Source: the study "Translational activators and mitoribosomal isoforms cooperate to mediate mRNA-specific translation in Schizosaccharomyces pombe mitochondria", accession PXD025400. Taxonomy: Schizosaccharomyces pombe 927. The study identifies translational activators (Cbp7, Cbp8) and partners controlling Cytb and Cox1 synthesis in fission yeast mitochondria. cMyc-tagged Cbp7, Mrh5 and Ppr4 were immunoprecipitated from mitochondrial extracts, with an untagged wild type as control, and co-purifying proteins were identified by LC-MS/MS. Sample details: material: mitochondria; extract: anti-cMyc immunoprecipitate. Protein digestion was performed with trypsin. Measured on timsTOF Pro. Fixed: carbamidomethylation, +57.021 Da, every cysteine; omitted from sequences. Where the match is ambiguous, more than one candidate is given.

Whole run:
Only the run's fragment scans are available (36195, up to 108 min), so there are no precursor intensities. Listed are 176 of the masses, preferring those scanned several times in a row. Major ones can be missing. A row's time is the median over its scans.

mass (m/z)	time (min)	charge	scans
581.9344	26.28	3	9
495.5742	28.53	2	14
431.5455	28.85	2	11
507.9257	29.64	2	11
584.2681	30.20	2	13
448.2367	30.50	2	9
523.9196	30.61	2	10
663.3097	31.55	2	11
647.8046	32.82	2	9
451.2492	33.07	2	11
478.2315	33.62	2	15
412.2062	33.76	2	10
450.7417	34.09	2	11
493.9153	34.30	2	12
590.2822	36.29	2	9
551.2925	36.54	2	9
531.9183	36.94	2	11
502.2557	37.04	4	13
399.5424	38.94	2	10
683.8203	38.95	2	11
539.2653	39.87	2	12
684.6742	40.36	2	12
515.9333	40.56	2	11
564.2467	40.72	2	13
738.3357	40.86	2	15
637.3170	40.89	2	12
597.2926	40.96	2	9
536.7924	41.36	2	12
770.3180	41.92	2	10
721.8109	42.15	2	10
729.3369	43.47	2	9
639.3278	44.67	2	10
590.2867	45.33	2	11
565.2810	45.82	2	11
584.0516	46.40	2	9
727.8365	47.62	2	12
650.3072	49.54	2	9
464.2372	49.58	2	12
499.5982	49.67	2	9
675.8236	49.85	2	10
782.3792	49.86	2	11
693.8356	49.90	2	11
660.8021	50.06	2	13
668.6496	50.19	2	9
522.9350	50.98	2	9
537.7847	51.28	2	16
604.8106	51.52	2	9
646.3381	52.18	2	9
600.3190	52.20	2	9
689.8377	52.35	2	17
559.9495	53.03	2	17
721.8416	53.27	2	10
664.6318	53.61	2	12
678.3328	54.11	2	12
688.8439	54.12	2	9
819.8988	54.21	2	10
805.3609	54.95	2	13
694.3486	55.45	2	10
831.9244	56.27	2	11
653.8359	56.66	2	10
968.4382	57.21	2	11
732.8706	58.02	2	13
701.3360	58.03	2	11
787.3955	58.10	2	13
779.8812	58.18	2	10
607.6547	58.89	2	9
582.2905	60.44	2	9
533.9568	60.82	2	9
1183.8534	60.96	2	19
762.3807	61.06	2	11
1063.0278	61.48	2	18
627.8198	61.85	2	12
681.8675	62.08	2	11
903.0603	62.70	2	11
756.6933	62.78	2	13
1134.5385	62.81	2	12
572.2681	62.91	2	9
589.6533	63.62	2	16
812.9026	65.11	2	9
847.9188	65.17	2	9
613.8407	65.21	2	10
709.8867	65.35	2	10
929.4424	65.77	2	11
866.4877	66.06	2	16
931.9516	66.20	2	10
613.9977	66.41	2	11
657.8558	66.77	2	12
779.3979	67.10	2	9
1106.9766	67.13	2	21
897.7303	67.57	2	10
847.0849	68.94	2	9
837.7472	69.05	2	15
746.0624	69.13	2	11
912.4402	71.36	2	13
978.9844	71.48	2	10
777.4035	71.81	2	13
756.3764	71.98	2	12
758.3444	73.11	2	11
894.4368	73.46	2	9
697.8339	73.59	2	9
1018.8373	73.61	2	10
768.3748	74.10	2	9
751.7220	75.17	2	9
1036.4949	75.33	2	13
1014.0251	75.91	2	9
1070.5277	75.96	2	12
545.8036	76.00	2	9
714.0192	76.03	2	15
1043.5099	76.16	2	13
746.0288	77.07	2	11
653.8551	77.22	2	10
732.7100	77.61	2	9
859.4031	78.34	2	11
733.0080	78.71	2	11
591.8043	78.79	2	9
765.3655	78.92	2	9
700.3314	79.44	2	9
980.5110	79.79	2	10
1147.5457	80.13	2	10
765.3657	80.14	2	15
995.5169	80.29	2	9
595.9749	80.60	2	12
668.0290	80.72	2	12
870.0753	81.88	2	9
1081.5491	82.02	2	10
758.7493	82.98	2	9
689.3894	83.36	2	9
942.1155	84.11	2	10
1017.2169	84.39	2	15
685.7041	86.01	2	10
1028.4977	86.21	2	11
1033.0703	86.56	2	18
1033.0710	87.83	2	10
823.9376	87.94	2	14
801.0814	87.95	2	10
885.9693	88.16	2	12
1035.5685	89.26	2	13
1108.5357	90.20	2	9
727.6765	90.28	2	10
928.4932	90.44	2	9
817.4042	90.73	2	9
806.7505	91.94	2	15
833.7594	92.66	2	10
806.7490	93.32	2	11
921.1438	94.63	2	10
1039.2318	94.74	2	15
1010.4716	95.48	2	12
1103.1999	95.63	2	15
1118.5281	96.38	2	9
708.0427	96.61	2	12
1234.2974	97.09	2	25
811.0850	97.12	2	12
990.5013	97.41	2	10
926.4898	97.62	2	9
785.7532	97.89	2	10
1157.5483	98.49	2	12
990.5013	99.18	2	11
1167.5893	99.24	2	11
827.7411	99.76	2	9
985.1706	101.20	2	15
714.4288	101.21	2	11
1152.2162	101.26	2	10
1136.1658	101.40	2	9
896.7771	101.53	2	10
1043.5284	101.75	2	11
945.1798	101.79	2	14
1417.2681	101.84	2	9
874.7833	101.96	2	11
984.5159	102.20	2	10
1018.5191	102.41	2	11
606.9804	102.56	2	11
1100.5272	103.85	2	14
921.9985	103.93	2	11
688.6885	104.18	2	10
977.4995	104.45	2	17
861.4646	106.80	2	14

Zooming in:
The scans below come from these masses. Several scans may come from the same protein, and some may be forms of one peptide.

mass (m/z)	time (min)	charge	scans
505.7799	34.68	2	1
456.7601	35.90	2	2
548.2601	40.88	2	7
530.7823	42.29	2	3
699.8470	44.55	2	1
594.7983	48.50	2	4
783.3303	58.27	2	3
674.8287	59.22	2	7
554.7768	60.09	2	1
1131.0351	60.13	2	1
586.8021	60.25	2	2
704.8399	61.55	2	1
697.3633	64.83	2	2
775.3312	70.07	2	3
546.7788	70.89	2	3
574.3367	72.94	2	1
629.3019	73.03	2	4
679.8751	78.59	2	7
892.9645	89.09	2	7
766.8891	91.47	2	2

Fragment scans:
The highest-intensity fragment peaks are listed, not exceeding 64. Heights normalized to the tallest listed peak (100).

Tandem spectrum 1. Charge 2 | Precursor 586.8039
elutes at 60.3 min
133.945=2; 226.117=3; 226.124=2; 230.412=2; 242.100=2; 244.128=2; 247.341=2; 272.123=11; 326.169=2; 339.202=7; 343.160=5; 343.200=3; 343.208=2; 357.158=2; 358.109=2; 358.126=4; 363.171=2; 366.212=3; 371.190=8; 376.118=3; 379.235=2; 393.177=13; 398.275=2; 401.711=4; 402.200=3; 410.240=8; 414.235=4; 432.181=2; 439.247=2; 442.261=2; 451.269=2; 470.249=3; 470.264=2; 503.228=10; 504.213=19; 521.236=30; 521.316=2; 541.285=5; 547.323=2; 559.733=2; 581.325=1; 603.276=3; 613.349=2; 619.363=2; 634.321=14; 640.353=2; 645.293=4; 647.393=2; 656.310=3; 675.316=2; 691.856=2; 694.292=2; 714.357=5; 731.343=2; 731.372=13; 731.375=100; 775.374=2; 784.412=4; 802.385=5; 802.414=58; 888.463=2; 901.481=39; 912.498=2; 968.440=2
ID: DGVVAPIQMDK (0.99)
Source protein: Probable citrate synthase, mitochondrial (cit1, Q10306)
Fragment assignments: 731.375 -> y6 | 802.414 -> y7 | 901.481 -> y8 | 521.236 -> y4 | 504.213 -> y4-NH3 | 634.321 -> y5 | 393.177 -> y3 | 272.123 -> b3 | 503.228 -> y4-H2O | 410.240 -> internal APIQ | 371.190 -> b4 | 339.202 -> internal PIQ | 714.357 -> y6-NH3 | 784.412 -> y7-H2O | 401.711 -> y7²⁺ | 244.128 -> a3

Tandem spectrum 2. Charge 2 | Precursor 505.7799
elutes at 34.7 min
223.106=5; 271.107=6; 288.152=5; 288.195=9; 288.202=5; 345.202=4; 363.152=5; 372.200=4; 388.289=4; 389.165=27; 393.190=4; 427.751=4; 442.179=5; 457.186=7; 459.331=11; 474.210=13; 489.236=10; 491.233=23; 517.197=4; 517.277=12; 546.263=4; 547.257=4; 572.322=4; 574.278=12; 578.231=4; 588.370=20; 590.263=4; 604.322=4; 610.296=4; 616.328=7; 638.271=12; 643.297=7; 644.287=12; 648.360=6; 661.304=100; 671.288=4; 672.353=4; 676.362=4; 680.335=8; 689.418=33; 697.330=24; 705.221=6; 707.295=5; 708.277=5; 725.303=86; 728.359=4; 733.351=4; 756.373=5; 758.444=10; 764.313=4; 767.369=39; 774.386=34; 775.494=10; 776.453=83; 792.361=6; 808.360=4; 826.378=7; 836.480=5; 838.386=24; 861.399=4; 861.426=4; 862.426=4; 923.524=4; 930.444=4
ID: SFSTEALKK (0.99)
Source protein: Probable citrate synthase, mitochondrial (cit1, Q10306)
Fragment assignments: 776.453 -> y7 | 689.418 -> y6 | 389.165 -> internal STEA | 588.370 -> y5 | 459.331 -> y4 | 758.444 -> y7-H2O | 388.289 -> y3 | 923.524 -> y8

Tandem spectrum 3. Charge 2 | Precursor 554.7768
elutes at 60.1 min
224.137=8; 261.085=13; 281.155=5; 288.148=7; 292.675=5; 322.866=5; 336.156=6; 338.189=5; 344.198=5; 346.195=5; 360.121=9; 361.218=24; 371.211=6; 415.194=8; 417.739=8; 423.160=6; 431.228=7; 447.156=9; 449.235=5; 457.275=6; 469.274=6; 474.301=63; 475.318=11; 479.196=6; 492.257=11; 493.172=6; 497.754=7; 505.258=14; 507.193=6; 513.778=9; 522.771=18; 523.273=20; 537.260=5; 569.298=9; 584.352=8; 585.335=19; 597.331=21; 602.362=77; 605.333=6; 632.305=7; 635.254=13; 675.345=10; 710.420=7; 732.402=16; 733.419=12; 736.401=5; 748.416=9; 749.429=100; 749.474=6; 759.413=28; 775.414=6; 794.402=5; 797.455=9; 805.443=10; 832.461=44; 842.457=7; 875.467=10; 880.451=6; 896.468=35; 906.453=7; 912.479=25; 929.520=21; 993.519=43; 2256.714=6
ID: DPM[Oxidation]FQLVSR (0.99)
Source protein: Probable citrate synthase, mitochondrial (cit1, Q10306)
Fragment assignments: 749.429 -> y6 | 602.362 -> y5 | 474.301 -> y4 | 832.461 -> y7-CH4SO | 993.519 -> y8 | 896.468 -> y7 | 361.218 -> y3 | 929.520 -> y8-CH4SO | 585.335 -> y5-NH3 | 732.402 -> y6-NH3 | 635.254 -> b5 | 360.121 -> b3 | 584.352 -> y5-H2O | 507.193 -> b4 | 457.275 -> y4-NH3 | 479.196 -> a4 | 292.675 -> y5-H2O²⁺ | 344.198 -> y3-NH3

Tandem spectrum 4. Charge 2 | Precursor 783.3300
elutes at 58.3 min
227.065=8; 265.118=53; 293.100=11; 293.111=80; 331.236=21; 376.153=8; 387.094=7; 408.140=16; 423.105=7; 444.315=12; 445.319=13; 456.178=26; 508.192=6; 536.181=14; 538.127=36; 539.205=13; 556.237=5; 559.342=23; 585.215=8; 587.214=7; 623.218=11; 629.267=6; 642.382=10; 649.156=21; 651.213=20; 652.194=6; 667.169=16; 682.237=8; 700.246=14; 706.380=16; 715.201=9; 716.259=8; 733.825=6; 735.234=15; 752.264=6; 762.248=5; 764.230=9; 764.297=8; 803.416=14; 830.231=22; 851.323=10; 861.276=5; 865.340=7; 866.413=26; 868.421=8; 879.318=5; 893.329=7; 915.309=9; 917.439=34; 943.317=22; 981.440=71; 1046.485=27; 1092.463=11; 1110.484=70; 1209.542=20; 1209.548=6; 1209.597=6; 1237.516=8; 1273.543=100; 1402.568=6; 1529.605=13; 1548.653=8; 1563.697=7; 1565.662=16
ID: YEYEDCM[Oxidation]DLIAK (0.99)
Source protein: Probable citrate synthase, mitochondrial (cit1, Q10306)
Fragment assignments: 1273.543 -> y10 | 293.111 -> b2 | 981.440 -> y8 | 1110.484 -> y9 | 265.118 -> a2 | 538.127 -> internal DCM[Oxidation]D | 917.439 -> y8-CH4SO | 1046.485 -> y9-CH4SO | 456.178 -> b3 | 866.413 -> y7 | 559.342 -> y5 | 943.317 -> b7-CH4SO | 331.236 -> y3 | 1209.542 -> y10-CH4SO | 408.140 -> internal YED | 706.380 -> y6 | 536.181 -> internal CM[Oxidation]DL | 700.246 -> b5 | 444.315 -> y4 | 1092.463 -> y9-H2O | 642.382 -> y6-CH4SO | 376.153 -> internal M[Oxidation]DL | 585.215 -> b4 | 682.237 -> b5-H2O | 1402.568 -> y11

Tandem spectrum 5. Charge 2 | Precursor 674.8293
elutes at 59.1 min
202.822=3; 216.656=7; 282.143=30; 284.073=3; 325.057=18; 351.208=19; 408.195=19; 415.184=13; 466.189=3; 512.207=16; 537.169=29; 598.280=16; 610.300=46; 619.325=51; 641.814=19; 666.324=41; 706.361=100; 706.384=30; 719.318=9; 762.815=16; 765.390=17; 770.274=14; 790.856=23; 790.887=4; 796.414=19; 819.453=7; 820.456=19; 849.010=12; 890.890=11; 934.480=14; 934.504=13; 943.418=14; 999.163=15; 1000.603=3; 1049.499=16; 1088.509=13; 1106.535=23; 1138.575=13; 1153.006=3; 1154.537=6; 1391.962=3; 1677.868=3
ID: EIGDDLSEETIK (0.99)
Source protein: Probable citrate synthase, mitochondrial (cit1, Q10306)
Fragment assignments: 706.361 -> y6 | 619.325 -> y5 | 610.300 -> y11²⁺ | 666.324 -> parent-NH3²⁺ | 282.143 -> b3-H2O | 1106.535 -> y10 | 1049.499 -> y9 | 512.207 -> b5-H2O | 934.480 -> y8 | 415.184 -> b4 | 1088.509 -> y10-H2O | 819.453 -> y7

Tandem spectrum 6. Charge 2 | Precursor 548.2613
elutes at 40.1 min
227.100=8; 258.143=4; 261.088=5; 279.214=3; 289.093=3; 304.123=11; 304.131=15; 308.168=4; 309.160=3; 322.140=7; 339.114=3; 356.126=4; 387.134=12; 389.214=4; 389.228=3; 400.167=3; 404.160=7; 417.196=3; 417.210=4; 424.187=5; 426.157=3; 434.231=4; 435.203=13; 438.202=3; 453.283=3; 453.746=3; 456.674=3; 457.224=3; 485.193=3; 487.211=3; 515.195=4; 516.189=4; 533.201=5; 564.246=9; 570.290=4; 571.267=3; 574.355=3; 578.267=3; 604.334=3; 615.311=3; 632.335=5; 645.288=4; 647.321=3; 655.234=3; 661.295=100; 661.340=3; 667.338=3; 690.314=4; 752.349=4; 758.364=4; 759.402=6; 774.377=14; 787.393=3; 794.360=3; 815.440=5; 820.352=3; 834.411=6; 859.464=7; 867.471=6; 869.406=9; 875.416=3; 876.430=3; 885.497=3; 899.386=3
ID: GYTIPECQK (0.99)
Source protein: Probable citrate synthase, mitochondrial (cit1, Q10306)
Fragment assignments: 661.295 -> y5 | 304.131 -> b3-H2O | 774.377 -> y6 | 435.203 -> y3 | 387.134 -> internal PEC | 564.246 -> y4 | 227.100 -> internal PE | 322.140 -> b3 | 515.195 -> internal PECQ | 258.143 -> y2-NH3 | 417.210 -> b4-H2O | 875.416 -> y7

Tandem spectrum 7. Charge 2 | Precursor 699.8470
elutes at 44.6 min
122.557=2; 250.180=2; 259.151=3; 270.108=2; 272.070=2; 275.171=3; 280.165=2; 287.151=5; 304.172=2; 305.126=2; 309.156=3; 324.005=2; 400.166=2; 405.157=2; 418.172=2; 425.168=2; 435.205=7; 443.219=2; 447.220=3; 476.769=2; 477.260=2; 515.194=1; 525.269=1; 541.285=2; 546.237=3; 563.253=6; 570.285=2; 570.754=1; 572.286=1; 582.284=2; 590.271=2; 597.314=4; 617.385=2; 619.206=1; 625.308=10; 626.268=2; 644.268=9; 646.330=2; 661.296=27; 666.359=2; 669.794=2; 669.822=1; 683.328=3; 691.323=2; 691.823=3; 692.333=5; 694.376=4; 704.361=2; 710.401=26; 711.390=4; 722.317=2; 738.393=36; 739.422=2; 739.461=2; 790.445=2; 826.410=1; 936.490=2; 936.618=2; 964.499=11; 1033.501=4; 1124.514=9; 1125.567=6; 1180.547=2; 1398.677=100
Relative to scan 6, this peptide measures about 303.17 Da heavier. Recurring here: that scan's y3 and y5. Moved by the same mass: that scan's b3 to 625.308 (b5 here).
ID: FRGYTIPECQK (0.99)
Source protein: Probable citrate synthase, mitochondrial (cit1, Q10306)
Fragment assignments: 1398.677 -> parent | 738.393 -> b6 | 661.296 -> y5 | 710.401 -> a6 | 964.499 -> b8 | 625.308 -> b5 | 644.268 -> y5-NH3 | 1124.514 -> b9 | 435.205 -> y3 | 287.151 -> b2-NH3 | 597.314 -> a5 | 691.823 -> parent-NH3²⁺ M+1 | 275.171 -> y2 | 546.237 -> y4-H2O | 936.490 -> a8 | 418.172 -> y3-NH3 | 691.323 -> parent-NH3²⁺ | 304.172 -> b2 | 515.194 -> internal PECQ

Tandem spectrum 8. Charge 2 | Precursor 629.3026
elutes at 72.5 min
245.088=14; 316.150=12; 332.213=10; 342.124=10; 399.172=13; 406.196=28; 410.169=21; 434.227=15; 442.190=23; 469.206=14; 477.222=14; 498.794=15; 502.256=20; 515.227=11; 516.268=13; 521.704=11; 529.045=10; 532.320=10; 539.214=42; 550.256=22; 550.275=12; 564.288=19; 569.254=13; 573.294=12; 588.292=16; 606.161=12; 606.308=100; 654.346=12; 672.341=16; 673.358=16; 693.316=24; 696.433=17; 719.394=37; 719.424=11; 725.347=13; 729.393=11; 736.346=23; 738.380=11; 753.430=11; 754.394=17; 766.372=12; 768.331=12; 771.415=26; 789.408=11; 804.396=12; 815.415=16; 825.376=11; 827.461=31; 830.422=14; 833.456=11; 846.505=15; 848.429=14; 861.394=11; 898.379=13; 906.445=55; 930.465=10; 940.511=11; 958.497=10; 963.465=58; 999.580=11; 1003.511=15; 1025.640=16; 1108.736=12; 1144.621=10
ID: FFDEISLDSGK (0.99)
Source protein: Eukaryotic peptide chain release factor subunit 1 (sup45, P79063)
Fragment assignments: 606.308 -> y6 | 963.465 -> y9 | 539.214 -> b4 | 719.394 -> y7 | 406.196 -> y4 | 410.169 -> b3 | 502.256 -> y5-NH3 | 588.292 -> y6-H2O | 830.422 -> y8-H2O | 848.429 -> y8 | 316.150 -> internal SLD

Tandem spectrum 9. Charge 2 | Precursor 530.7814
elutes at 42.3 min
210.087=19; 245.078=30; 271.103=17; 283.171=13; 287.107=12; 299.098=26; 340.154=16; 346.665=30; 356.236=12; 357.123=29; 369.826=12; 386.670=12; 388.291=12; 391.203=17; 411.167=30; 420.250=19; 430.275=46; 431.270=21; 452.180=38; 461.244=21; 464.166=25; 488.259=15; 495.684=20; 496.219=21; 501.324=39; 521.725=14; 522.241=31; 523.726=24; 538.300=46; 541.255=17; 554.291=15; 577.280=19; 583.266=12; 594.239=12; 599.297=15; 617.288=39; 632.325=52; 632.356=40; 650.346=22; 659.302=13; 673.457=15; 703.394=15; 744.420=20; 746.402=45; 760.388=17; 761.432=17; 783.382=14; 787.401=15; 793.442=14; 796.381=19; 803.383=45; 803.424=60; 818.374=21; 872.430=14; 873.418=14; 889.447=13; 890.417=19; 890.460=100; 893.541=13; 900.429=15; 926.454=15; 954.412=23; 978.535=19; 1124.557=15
ID: AVSGNMAGVVR (0.99)
Source protein: Vacuolar protein-sorting-associated protein 46 (did2, O60074)
Fragment assignments: 890.460 -> y9 | 803.424 -> y8 | 430.275 -> y4 | 746.402 -> y7 | 632.356 -> y6 | 501.324 -> y5 | 872.430 -> y9-H2O | 873.418 -> y9-NH3 | 356.236 -> y3-NH3

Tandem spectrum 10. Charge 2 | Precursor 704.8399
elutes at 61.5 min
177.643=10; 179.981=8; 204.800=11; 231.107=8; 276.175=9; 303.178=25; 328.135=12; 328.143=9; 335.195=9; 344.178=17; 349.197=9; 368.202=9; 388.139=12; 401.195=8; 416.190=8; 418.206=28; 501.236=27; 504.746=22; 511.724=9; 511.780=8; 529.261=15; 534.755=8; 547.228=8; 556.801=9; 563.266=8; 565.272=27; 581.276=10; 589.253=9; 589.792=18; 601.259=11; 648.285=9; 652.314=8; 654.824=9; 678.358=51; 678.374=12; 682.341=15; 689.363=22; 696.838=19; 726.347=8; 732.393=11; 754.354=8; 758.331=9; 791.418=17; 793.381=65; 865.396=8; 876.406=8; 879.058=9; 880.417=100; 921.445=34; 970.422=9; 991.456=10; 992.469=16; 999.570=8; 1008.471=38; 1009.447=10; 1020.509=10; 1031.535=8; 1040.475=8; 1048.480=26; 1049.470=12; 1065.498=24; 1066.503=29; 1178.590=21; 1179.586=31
ID: TELGQSDLFDQR (0.99)
Source protein: Eukaryotic peptide chain release factor subunit 1 (sup45, P79063)
Fragment assignments: 880.417 -> y7 | 793.381 -> y6 | 678.358 -> y5 | 1008.471 -> y8 | 1179.586 -> y10 M+1 | 1066.503 -> y9 M+1 | 418.206 -> y3 | 565.272 -> y4 | 1048.480 -> y9-NH3 | 303.178 -> y2 | 1065.498 -> y9 | 504.746 -> y8²⁺ | 1178.590 -> y10 | 589.792 -> y10²⁺ | 344.178 -> b3 | 529.261 -> b5 | 581.276 -> y10-NH3²⁺ | 991.456 -> b9 | 401.195 -> b4

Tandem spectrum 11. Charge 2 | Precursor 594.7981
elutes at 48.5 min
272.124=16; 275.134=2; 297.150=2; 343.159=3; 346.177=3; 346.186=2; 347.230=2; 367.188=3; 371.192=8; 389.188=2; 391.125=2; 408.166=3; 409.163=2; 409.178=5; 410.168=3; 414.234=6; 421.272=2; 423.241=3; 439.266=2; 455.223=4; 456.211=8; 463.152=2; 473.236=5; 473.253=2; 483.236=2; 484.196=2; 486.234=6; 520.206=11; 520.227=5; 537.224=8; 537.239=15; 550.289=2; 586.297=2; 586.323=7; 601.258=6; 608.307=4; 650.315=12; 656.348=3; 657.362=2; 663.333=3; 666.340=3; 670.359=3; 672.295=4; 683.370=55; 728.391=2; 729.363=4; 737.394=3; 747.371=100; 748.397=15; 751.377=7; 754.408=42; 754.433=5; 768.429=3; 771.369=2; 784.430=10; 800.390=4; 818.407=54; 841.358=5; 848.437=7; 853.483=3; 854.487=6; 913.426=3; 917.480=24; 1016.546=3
Relative to scan 1, this peptide measures about 15.99 Da heavier. Recurring here: that scan's b3 and b4. Shifted by that mass: scan 1's y5 to 650.315, y6 to 747.371, y7 to 818.407, y8 to 917.480.
ID: DGVVAPIQM[Oxidation]DK (0.99)
Source protein: Probable citrate synthase, mitochondrial (cit1, Q10306)
Fragment assignments: 747.371 -> y6 | 683.370 -> y6-CH4SO | 818.407 -> y7 | 754.408 -> y7-CH4SO | 917.480 -> y8 | 272.124 -> b3 | 537.239 -> y4 | 650.315 -> y5 | 520.206 -> y4-NH3 | 371.192 -> b4 | 586.323 -> y5-CH4SO | 409.178 -> y3 | 473.236 -> y4-CH4SO | 729.363 -> y6-H2O | 800.390 -> y7-H2O | 1016.546 -> y9 | 853.483 -> y8-CH4SO | 586.297 -> parent-NH3²⁺ | 389.188 -> internal IQM[Oxidation]

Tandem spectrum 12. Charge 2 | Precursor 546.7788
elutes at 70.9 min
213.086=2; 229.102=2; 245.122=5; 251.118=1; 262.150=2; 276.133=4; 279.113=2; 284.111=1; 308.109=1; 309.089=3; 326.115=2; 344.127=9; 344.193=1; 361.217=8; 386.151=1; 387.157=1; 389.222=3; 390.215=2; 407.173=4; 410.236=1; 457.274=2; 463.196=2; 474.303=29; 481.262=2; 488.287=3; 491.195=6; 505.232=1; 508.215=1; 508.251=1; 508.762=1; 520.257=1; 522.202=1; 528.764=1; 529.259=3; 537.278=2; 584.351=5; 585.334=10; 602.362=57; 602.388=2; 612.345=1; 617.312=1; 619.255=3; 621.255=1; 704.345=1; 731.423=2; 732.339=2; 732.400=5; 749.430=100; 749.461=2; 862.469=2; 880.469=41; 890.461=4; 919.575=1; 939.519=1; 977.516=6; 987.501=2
Compared with scan 3, the neutral mass is about 16.00 Da lighter. Shared peaks include scan 3's y3, y4, y5 and y6. Moved by the same mass: that scan's b3 to 344.127, b4 to 491.195, b5 to 619.255, y7 to 880.469, y8 to 977.516.
ID: DPMFQLVSR (0.99)
Source protein: Probable citrate synthase, mitochondrial (cit1, Q10306)
Fragment assignments: 749.430 -> y6 | 602.362 -> y5 | 880.469 -> y7 | 474.303 -> y4 | 585.334 -> y5-NH3 | 344.127 -> b3 | 361.217 -> y3 | 977.516 -> y8 | 491.195 -> b4 | 584.351 -> y5-H2O | 245.122 -> y2-NH3 | 732.400 -> y6-NH3 | 276.133 -> internal FQ | 407.173 -> internal MFQ | 488.287 -> internal FQLV | 619.255 -> b5 | 457.274 -> y4-NH3 | 326.115 -> b3-H2O | 732.339 -> b6 | 262.150 -> y2 | 213.086 -> b2 | 731.423 -> y6-H2O | 279.113 -> internal MF | 229.102 -> internal PM | 617.312 -> internal PMFQL | 520.257 -> internal MFQL | 704.345 -> a6 | 344.193 -> y3-NH3

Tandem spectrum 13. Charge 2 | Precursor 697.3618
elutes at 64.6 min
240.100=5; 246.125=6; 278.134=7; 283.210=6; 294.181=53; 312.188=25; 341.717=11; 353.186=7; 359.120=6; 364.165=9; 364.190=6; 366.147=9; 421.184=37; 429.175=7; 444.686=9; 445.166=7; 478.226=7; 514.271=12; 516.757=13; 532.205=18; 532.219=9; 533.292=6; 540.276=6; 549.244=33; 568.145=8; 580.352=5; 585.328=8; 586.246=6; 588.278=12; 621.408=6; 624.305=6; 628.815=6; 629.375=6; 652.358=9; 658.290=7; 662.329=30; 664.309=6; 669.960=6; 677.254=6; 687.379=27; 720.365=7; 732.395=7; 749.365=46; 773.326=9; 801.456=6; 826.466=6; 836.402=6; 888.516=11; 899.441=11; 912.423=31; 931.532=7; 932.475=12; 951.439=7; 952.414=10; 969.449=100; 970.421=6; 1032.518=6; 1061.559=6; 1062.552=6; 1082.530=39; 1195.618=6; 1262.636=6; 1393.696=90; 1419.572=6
ID: FANSSSIDAVLNR (0.55)
Source protein: Probable glucose-6-phosphate 1-dehydrogenase C7.13c (SPAC3C7.13c, O14137), if the peptide is right
Fragment assignments: 687.379 -> y6 | 1061.559 -> y10

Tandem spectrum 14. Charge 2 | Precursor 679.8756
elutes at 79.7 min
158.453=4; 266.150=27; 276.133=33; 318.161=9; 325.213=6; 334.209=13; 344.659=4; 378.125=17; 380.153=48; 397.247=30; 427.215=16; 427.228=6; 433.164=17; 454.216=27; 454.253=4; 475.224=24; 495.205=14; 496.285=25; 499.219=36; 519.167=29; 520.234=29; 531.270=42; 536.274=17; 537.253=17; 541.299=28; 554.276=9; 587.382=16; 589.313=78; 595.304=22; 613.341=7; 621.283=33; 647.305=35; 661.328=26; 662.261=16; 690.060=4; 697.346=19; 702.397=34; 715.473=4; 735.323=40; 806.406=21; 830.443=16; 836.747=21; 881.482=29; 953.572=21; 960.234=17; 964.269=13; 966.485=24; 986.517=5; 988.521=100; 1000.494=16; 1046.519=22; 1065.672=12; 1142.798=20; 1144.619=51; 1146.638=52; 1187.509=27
ID: TLGVASQLIWDR (0.90)
Source protein: Probable citrate synthase, mitochondrial (cit1, Q10306)
Fragment assignments: 988.521 -> y8 | 589.313 -> y4 | 1144.619 -> y10 | 702.397 -> y5

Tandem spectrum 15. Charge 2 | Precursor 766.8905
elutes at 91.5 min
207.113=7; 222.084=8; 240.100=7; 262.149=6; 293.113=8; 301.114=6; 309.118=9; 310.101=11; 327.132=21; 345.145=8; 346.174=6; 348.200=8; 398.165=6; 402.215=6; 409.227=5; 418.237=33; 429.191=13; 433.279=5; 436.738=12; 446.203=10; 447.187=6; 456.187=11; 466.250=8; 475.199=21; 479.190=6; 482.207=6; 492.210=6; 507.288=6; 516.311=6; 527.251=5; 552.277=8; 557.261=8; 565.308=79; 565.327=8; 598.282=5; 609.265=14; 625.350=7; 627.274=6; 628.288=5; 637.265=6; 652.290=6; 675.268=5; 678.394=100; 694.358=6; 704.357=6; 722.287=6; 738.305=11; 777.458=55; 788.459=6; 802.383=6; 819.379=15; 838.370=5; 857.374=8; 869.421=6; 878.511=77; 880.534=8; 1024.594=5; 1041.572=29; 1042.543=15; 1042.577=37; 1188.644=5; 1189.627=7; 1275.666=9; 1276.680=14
ID: EQSFYTVLFGVSR (0.99)
Source protein: Probable citrate synthase, mitochondrial (cit1, Q10306)
Fragment assignments: 678.394 -> y6 | 565.308 -> y5 | 878.511 -> y8 | 777.458 -> y7 | 1042.577 -> y9 M+1 | 418.237 -> y4 | 1041.572 -> y9 | 327.132 -> b3-H2O | 738.305 -> b6-H2O | 1275.666 -> y11 | 345.145 -> b3 | 240.100 -> b2-H2O | 492.210 -> b4 | 262.149 -> y2 | 637.265 -> b5-H2O | 1188.644 -> y10 | 838.370 -> b7-NH3

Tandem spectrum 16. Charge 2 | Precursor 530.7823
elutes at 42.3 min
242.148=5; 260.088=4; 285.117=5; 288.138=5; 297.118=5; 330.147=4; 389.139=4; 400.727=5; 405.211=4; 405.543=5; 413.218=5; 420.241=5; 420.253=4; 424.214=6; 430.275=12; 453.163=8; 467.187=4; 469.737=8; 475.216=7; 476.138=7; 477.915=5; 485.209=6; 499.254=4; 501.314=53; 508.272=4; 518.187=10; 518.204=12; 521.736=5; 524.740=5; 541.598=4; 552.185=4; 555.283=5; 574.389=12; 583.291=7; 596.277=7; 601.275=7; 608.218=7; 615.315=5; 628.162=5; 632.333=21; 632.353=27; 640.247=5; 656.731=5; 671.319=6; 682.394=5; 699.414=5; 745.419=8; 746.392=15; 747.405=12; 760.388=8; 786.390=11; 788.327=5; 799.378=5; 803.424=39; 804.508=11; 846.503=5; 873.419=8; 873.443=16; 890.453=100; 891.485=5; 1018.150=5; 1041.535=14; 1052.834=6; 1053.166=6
Same precursor as scan 9 and at about the same time. Shared peaks include scan 9's y4, y5, y6, y7, y8 and y9.
ID: AVSGNMAGVVR (0.99)
Source protein: Vacuolar protein-sorting-associated protein 46 (did2, O60074)
Fragment assignments: 890.453 -> y9 | 501.314 -> y5 | 803.424 -> y8 | 632.353 -> y6 | 746.392 -> y7 | 430.275 -> y4 | 786.390 -> y8-NH3 | 873.419 -> y9-NH3

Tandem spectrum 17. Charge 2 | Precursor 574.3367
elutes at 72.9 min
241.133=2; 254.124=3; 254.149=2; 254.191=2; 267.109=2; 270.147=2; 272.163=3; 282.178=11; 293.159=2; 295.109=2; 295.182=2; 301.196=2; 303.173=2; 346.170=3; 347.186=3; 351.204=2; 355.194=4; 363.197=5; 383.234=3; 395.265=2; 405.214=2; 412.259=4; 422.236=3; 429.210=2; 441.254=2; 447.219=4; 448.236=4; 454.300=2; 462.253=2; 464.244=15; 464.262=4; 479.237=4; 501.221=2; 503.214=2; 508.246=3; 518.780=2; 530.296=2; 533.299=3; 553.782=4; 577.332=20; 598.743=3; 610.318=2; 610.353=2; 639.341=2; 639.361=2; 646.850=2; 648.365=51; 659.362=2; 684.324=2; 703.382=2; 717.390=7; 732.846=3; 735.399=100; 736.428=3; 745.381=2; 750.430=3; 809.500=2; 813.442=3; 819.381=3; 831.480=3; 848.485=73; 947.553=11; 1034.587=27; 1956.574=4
ID: LSVLSAITSTR (0.99)
Source protein: Eukaryotic peptide chain release factor subunit 1 (sup45, P79063)
Fragment assignments: 735.399 -> y7 | 848.485 -> y8 | 648.365 -> y6 | 1034.587 -> y10 | 577.332 -> y5 | 464.244 -> y4 | 282.178 -> b3-H2O | 947.553 -> y9 | 717.390 -> y7-H2O | 363.197 -> y3 | 447.219 -> y4-NH3 | 272.163 -> internal LSA | 346.170 -> y3-NH3 | 254.149 -> internal LSA-H2O | 395.265 -> b4-H2O

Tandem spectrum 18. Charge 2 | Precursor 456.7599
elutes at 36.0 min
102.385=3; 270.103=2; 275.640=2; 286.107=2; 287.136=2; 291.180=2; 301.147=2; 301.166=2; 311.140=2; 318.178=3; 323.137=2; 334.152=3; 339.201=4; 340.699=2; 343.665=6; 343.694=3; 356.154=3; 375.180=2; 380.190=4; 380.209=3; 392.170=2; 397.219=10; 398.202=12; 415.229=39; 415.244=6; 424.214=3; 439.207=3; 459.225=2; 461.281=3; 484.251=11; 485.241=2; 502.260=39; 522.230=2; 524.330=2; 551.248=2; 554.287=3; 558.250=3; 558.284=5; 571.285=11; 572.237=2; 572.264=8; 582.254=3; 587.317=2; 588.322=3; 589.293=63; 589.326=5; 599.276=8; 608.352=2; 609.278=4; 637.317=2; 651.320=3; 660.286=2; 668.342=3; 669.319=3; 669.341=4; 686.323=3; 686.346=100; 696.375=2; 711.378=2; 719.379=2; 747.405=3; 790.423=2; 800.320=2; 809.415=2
ID: LLPSSPNGK (0.99)
Source protein: Probable citrate synthase, mitochondrial (cit1, Q10306)
Fragment assignments: 686.346 -> y7 | 589.293 -> y6 | 502.260 -> y5 | 415.229 -> y4 | 398.202 -> y4-NH3 | 571.285 -> y6-H2O | 484.251 -> y5-H2O | 397.219 -> y4-H2O | 572.264 -> y6-NH3 | 318.178 -> y3 | 356.154 -> internal SPNG | 669.319 -> y7-NH3 | 301.147 -> y3-NH3

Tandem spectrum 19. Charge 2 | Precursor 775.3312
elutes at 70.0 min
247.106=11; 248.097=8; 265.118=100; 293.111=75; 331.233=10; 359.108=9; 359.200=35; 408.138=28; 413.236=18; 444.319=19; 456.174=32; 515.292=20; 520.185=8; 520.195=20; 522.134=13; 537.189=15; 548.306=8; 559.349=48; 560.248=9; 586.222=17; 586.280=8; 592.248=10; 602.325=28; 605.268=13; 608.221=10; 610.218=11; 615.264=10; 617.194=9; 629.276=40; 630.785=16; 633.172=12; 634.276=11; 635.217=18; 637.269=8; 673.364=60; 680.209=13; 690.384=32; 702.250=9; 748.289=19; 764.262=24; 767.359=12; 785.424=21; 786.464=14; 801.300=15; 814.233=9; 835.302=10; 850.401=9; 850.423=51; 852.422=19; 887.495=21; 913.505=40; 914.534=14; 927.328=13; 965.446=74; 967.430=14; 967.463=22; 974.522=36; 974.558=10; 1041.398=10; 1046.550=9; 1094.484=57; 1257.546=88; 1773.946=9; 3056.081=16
Relative to scan 4, this peptide measures about 16.00 Da lighter. Shared peaks include that scan's b2, b3, y3, y4 and y5. Shifted by that mass: scan 4's y6 to 690.384, y7 to 850.423, y8 to 965.446, y9 to 1094.484, y10 to 1257.546.
ID: YEYEDCMDLIAK (0.99)
Source protein: Probable citrate synthase, mitochondrial (cit1, Q10306)
Fragment assignments: 265.118 -> a2 | 1257.546 -> y10 | 293.111 -> b2 | 965.446 -> y8 | 673.364 -> y6-NH3 | 1094.484 -> y9 | 850.423 -> y7 | 559.349 -> y5 | 629.276 -> y10²⁺ | 456.174 -> b3 | 690.384 -> y6 | 408.138 -> internal YED | 444.319 -> y4 | 413.236 -> internal DLIA | 522.134 -> internal DCMD | 331.233 -> y3 | 520.185 -> internal CMDL

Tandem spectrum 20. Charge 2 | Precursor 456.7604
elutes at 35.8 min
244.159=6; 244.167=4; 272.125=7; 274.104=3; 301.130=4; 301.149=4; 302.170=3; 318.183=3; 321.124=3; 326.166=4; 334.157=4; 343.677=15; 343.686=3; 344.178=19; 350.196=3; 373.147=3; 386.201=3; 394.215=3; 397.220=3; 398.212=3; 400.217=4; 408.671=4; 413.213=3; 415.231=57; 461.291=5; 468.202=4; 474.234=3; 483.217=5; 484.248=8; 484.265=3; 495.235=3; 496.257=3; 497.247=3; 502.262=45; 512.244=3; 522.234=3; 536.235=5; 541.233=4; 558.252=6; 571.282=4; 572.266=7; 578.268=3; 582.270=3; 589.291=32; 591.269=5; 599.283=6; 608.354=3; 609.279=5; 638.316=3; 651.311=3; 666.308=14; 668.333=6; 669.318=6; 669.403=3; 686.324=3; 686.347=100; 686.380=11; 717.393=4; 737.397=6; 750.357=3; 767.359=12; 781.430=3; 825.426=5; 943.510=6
Same precursor as scan 18 and at about the same time. Shared peaks include scan 18's y3, y4, y5, y6 and y7.
ID: LLPSSPNGK (0.99)
Source protein: Probable citrate synthase, mitochondrial (cit1, Q10306)
Fragment assignments: 686.347 -> y7 | 415.231 -> y4 | 502.262 -> y5 | 589.291 -> y6 | 343.677 -> y7²⁺ | 484.248 -> y5-H2O | 272.125 -> internal PSS | 572.266 -> y6-NH3 | 668.333 -> y7-H2O | 669.318 -> y7-NH3 | 483.217 -> internal PSSPN | 571.282 -> y6-H2O | 301.149 -> y3-NH3 | 400.217 -> y8²⁺ | 781.430 -> y8-H2O | 397.220 -> y4-H2O | 318.183 -> y3

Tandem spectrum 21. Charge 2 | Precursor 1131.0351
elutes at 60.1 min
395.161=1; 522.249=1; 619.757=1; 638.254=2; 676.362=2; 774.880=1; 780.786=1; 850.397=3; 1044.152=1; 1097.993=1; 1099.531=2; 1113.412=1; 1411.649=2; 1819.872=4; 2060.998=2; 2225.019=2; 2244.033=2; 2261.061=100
ID: AEHGQDVIGEVTINQM[Oxidation]YGGAR (0.60)
Source protein: Probable citrate synthase, mitochondrial (cit1, Q10306), if the peptide is right
Fragment assignments: 850.397 -> b8 | 638.254 -> b6 | 1411.649 -> y13 | 2060.998 -> y19 | 395.161 -> b4

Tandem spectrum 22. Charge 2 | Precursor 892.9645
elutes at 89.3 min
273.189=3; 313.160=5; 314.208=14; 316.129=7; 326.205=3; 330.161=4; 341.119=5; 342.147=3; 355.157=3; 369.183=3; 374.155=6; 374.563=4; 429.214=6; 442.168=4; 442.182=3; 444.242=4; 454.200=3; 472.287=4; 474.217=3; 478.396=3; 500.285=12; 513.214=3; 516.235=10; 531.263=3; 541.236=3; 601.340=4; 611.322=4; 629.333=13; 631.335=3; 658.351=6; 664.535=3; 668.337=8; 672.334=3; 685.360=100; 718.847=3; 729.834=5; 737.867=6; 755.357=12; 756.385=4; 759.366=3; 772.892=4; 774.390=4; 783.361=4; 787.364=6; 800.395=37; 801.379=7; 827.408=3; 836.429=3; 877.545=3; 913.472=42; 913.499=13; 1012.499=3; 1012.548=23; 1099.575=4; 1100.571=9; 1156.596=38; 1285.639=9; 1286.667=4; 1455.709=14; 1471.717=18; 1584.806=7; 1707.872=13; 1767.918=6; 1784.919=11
ID: SLIWEGSVLDPNEGIR (0.99)
Source protein: Probable citrate synthase, mitochondrial (cit1, Q10306)
Fragment assignments: 685.360 -> y6 | 913.472 -> y8 | 1156.596 -> y11 | 800.395 -> y7 | 1012.548 -> y9 | 1471.717 -> y13 | 314.208 -> b3 | 629.333 -> b5 | 500.285 -> b4 | 755.357 -> b7-H2O | 1784.919 -> parent | 1285.639 -> y12 | 1100.571 -> b10 | 668.337 -> b6-H2O | 1584.806 -> y14 | 316.129 -> internal WE | 429.214 -> internal IWE | 1099.575 -> y10 | 783.361 -> y7-NH3 | 611.322 -> b5-H2O

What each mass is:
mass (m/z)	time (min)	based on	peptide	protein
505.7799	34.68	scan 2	SFSTEALKK	cit1
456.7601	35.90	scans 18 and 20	LLPSSPNGK	cit1
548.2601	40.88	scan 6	GYTIPECQK	cit1
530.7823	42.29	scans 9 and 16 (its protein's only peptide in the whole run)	AVSGNMAGVVR	did2 (rests on one peptide)
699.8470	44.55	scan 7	FRGYTIPECQK	cit1
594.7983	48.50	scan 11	DGVVAPIQM[Oxidation]DK	cit1
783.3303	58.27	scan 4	YEYEDCM[Oxidation]DLIAK	cit1
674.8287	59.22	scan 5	EIGDDLSEETIK	cit1
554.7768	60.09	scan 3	DPM[Oxidation]FQLVSR	cit1
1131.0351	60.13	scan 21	AEHGQDVIGEVTINQM[Oxidation]YGGAR (uncertain)	cit1, if the peptide is right
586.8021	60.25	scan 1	DGVVAPIQMDK	cit1
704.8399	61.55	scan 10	TELGQSDLFDQR	sup45
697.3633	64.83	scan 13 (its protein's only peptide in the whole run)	FANSSSIDAVLNR (uncertain)	SPAC3C7.13c, if the peptide is right (rests on one peptide)
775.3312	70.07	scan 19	YEYEDCMDLIAK	cit1
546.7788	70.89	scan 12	DPMFQLVSR	cit1
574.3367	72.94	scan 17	LSVLSAITSTR	sup45
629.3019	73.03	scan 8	FFDEISLDSGK	sup45
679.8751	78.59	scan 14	TLGVASQLIWDR	cit1
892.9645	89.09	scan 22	SLIWEGSVLDPNEGIR	cit1
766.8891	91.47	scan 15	EQSFYTVLFGVSR	cit1

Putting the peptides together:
- Scans 1, 2, 3, 4, 5, 6, 7, 11, 12, 14, 15, 18, 19, 20 and 22: 11 peptides of Probable citrate synthase, mitochondrial (cit1, Q10306). These scans cover residues 96-131, 216-227, 242-252, 337-348, 390-398, 435-459 and 470-478 of its 483 residues. Scan 21 may belong here too.
- Scans 8, 10 and 17: 3 peptides of Eukaryotic peptide chain release factor subunit 1 (sup45, P79063). These scans cover residues 66-76, 231-242 and 287-297 of its 433 residues.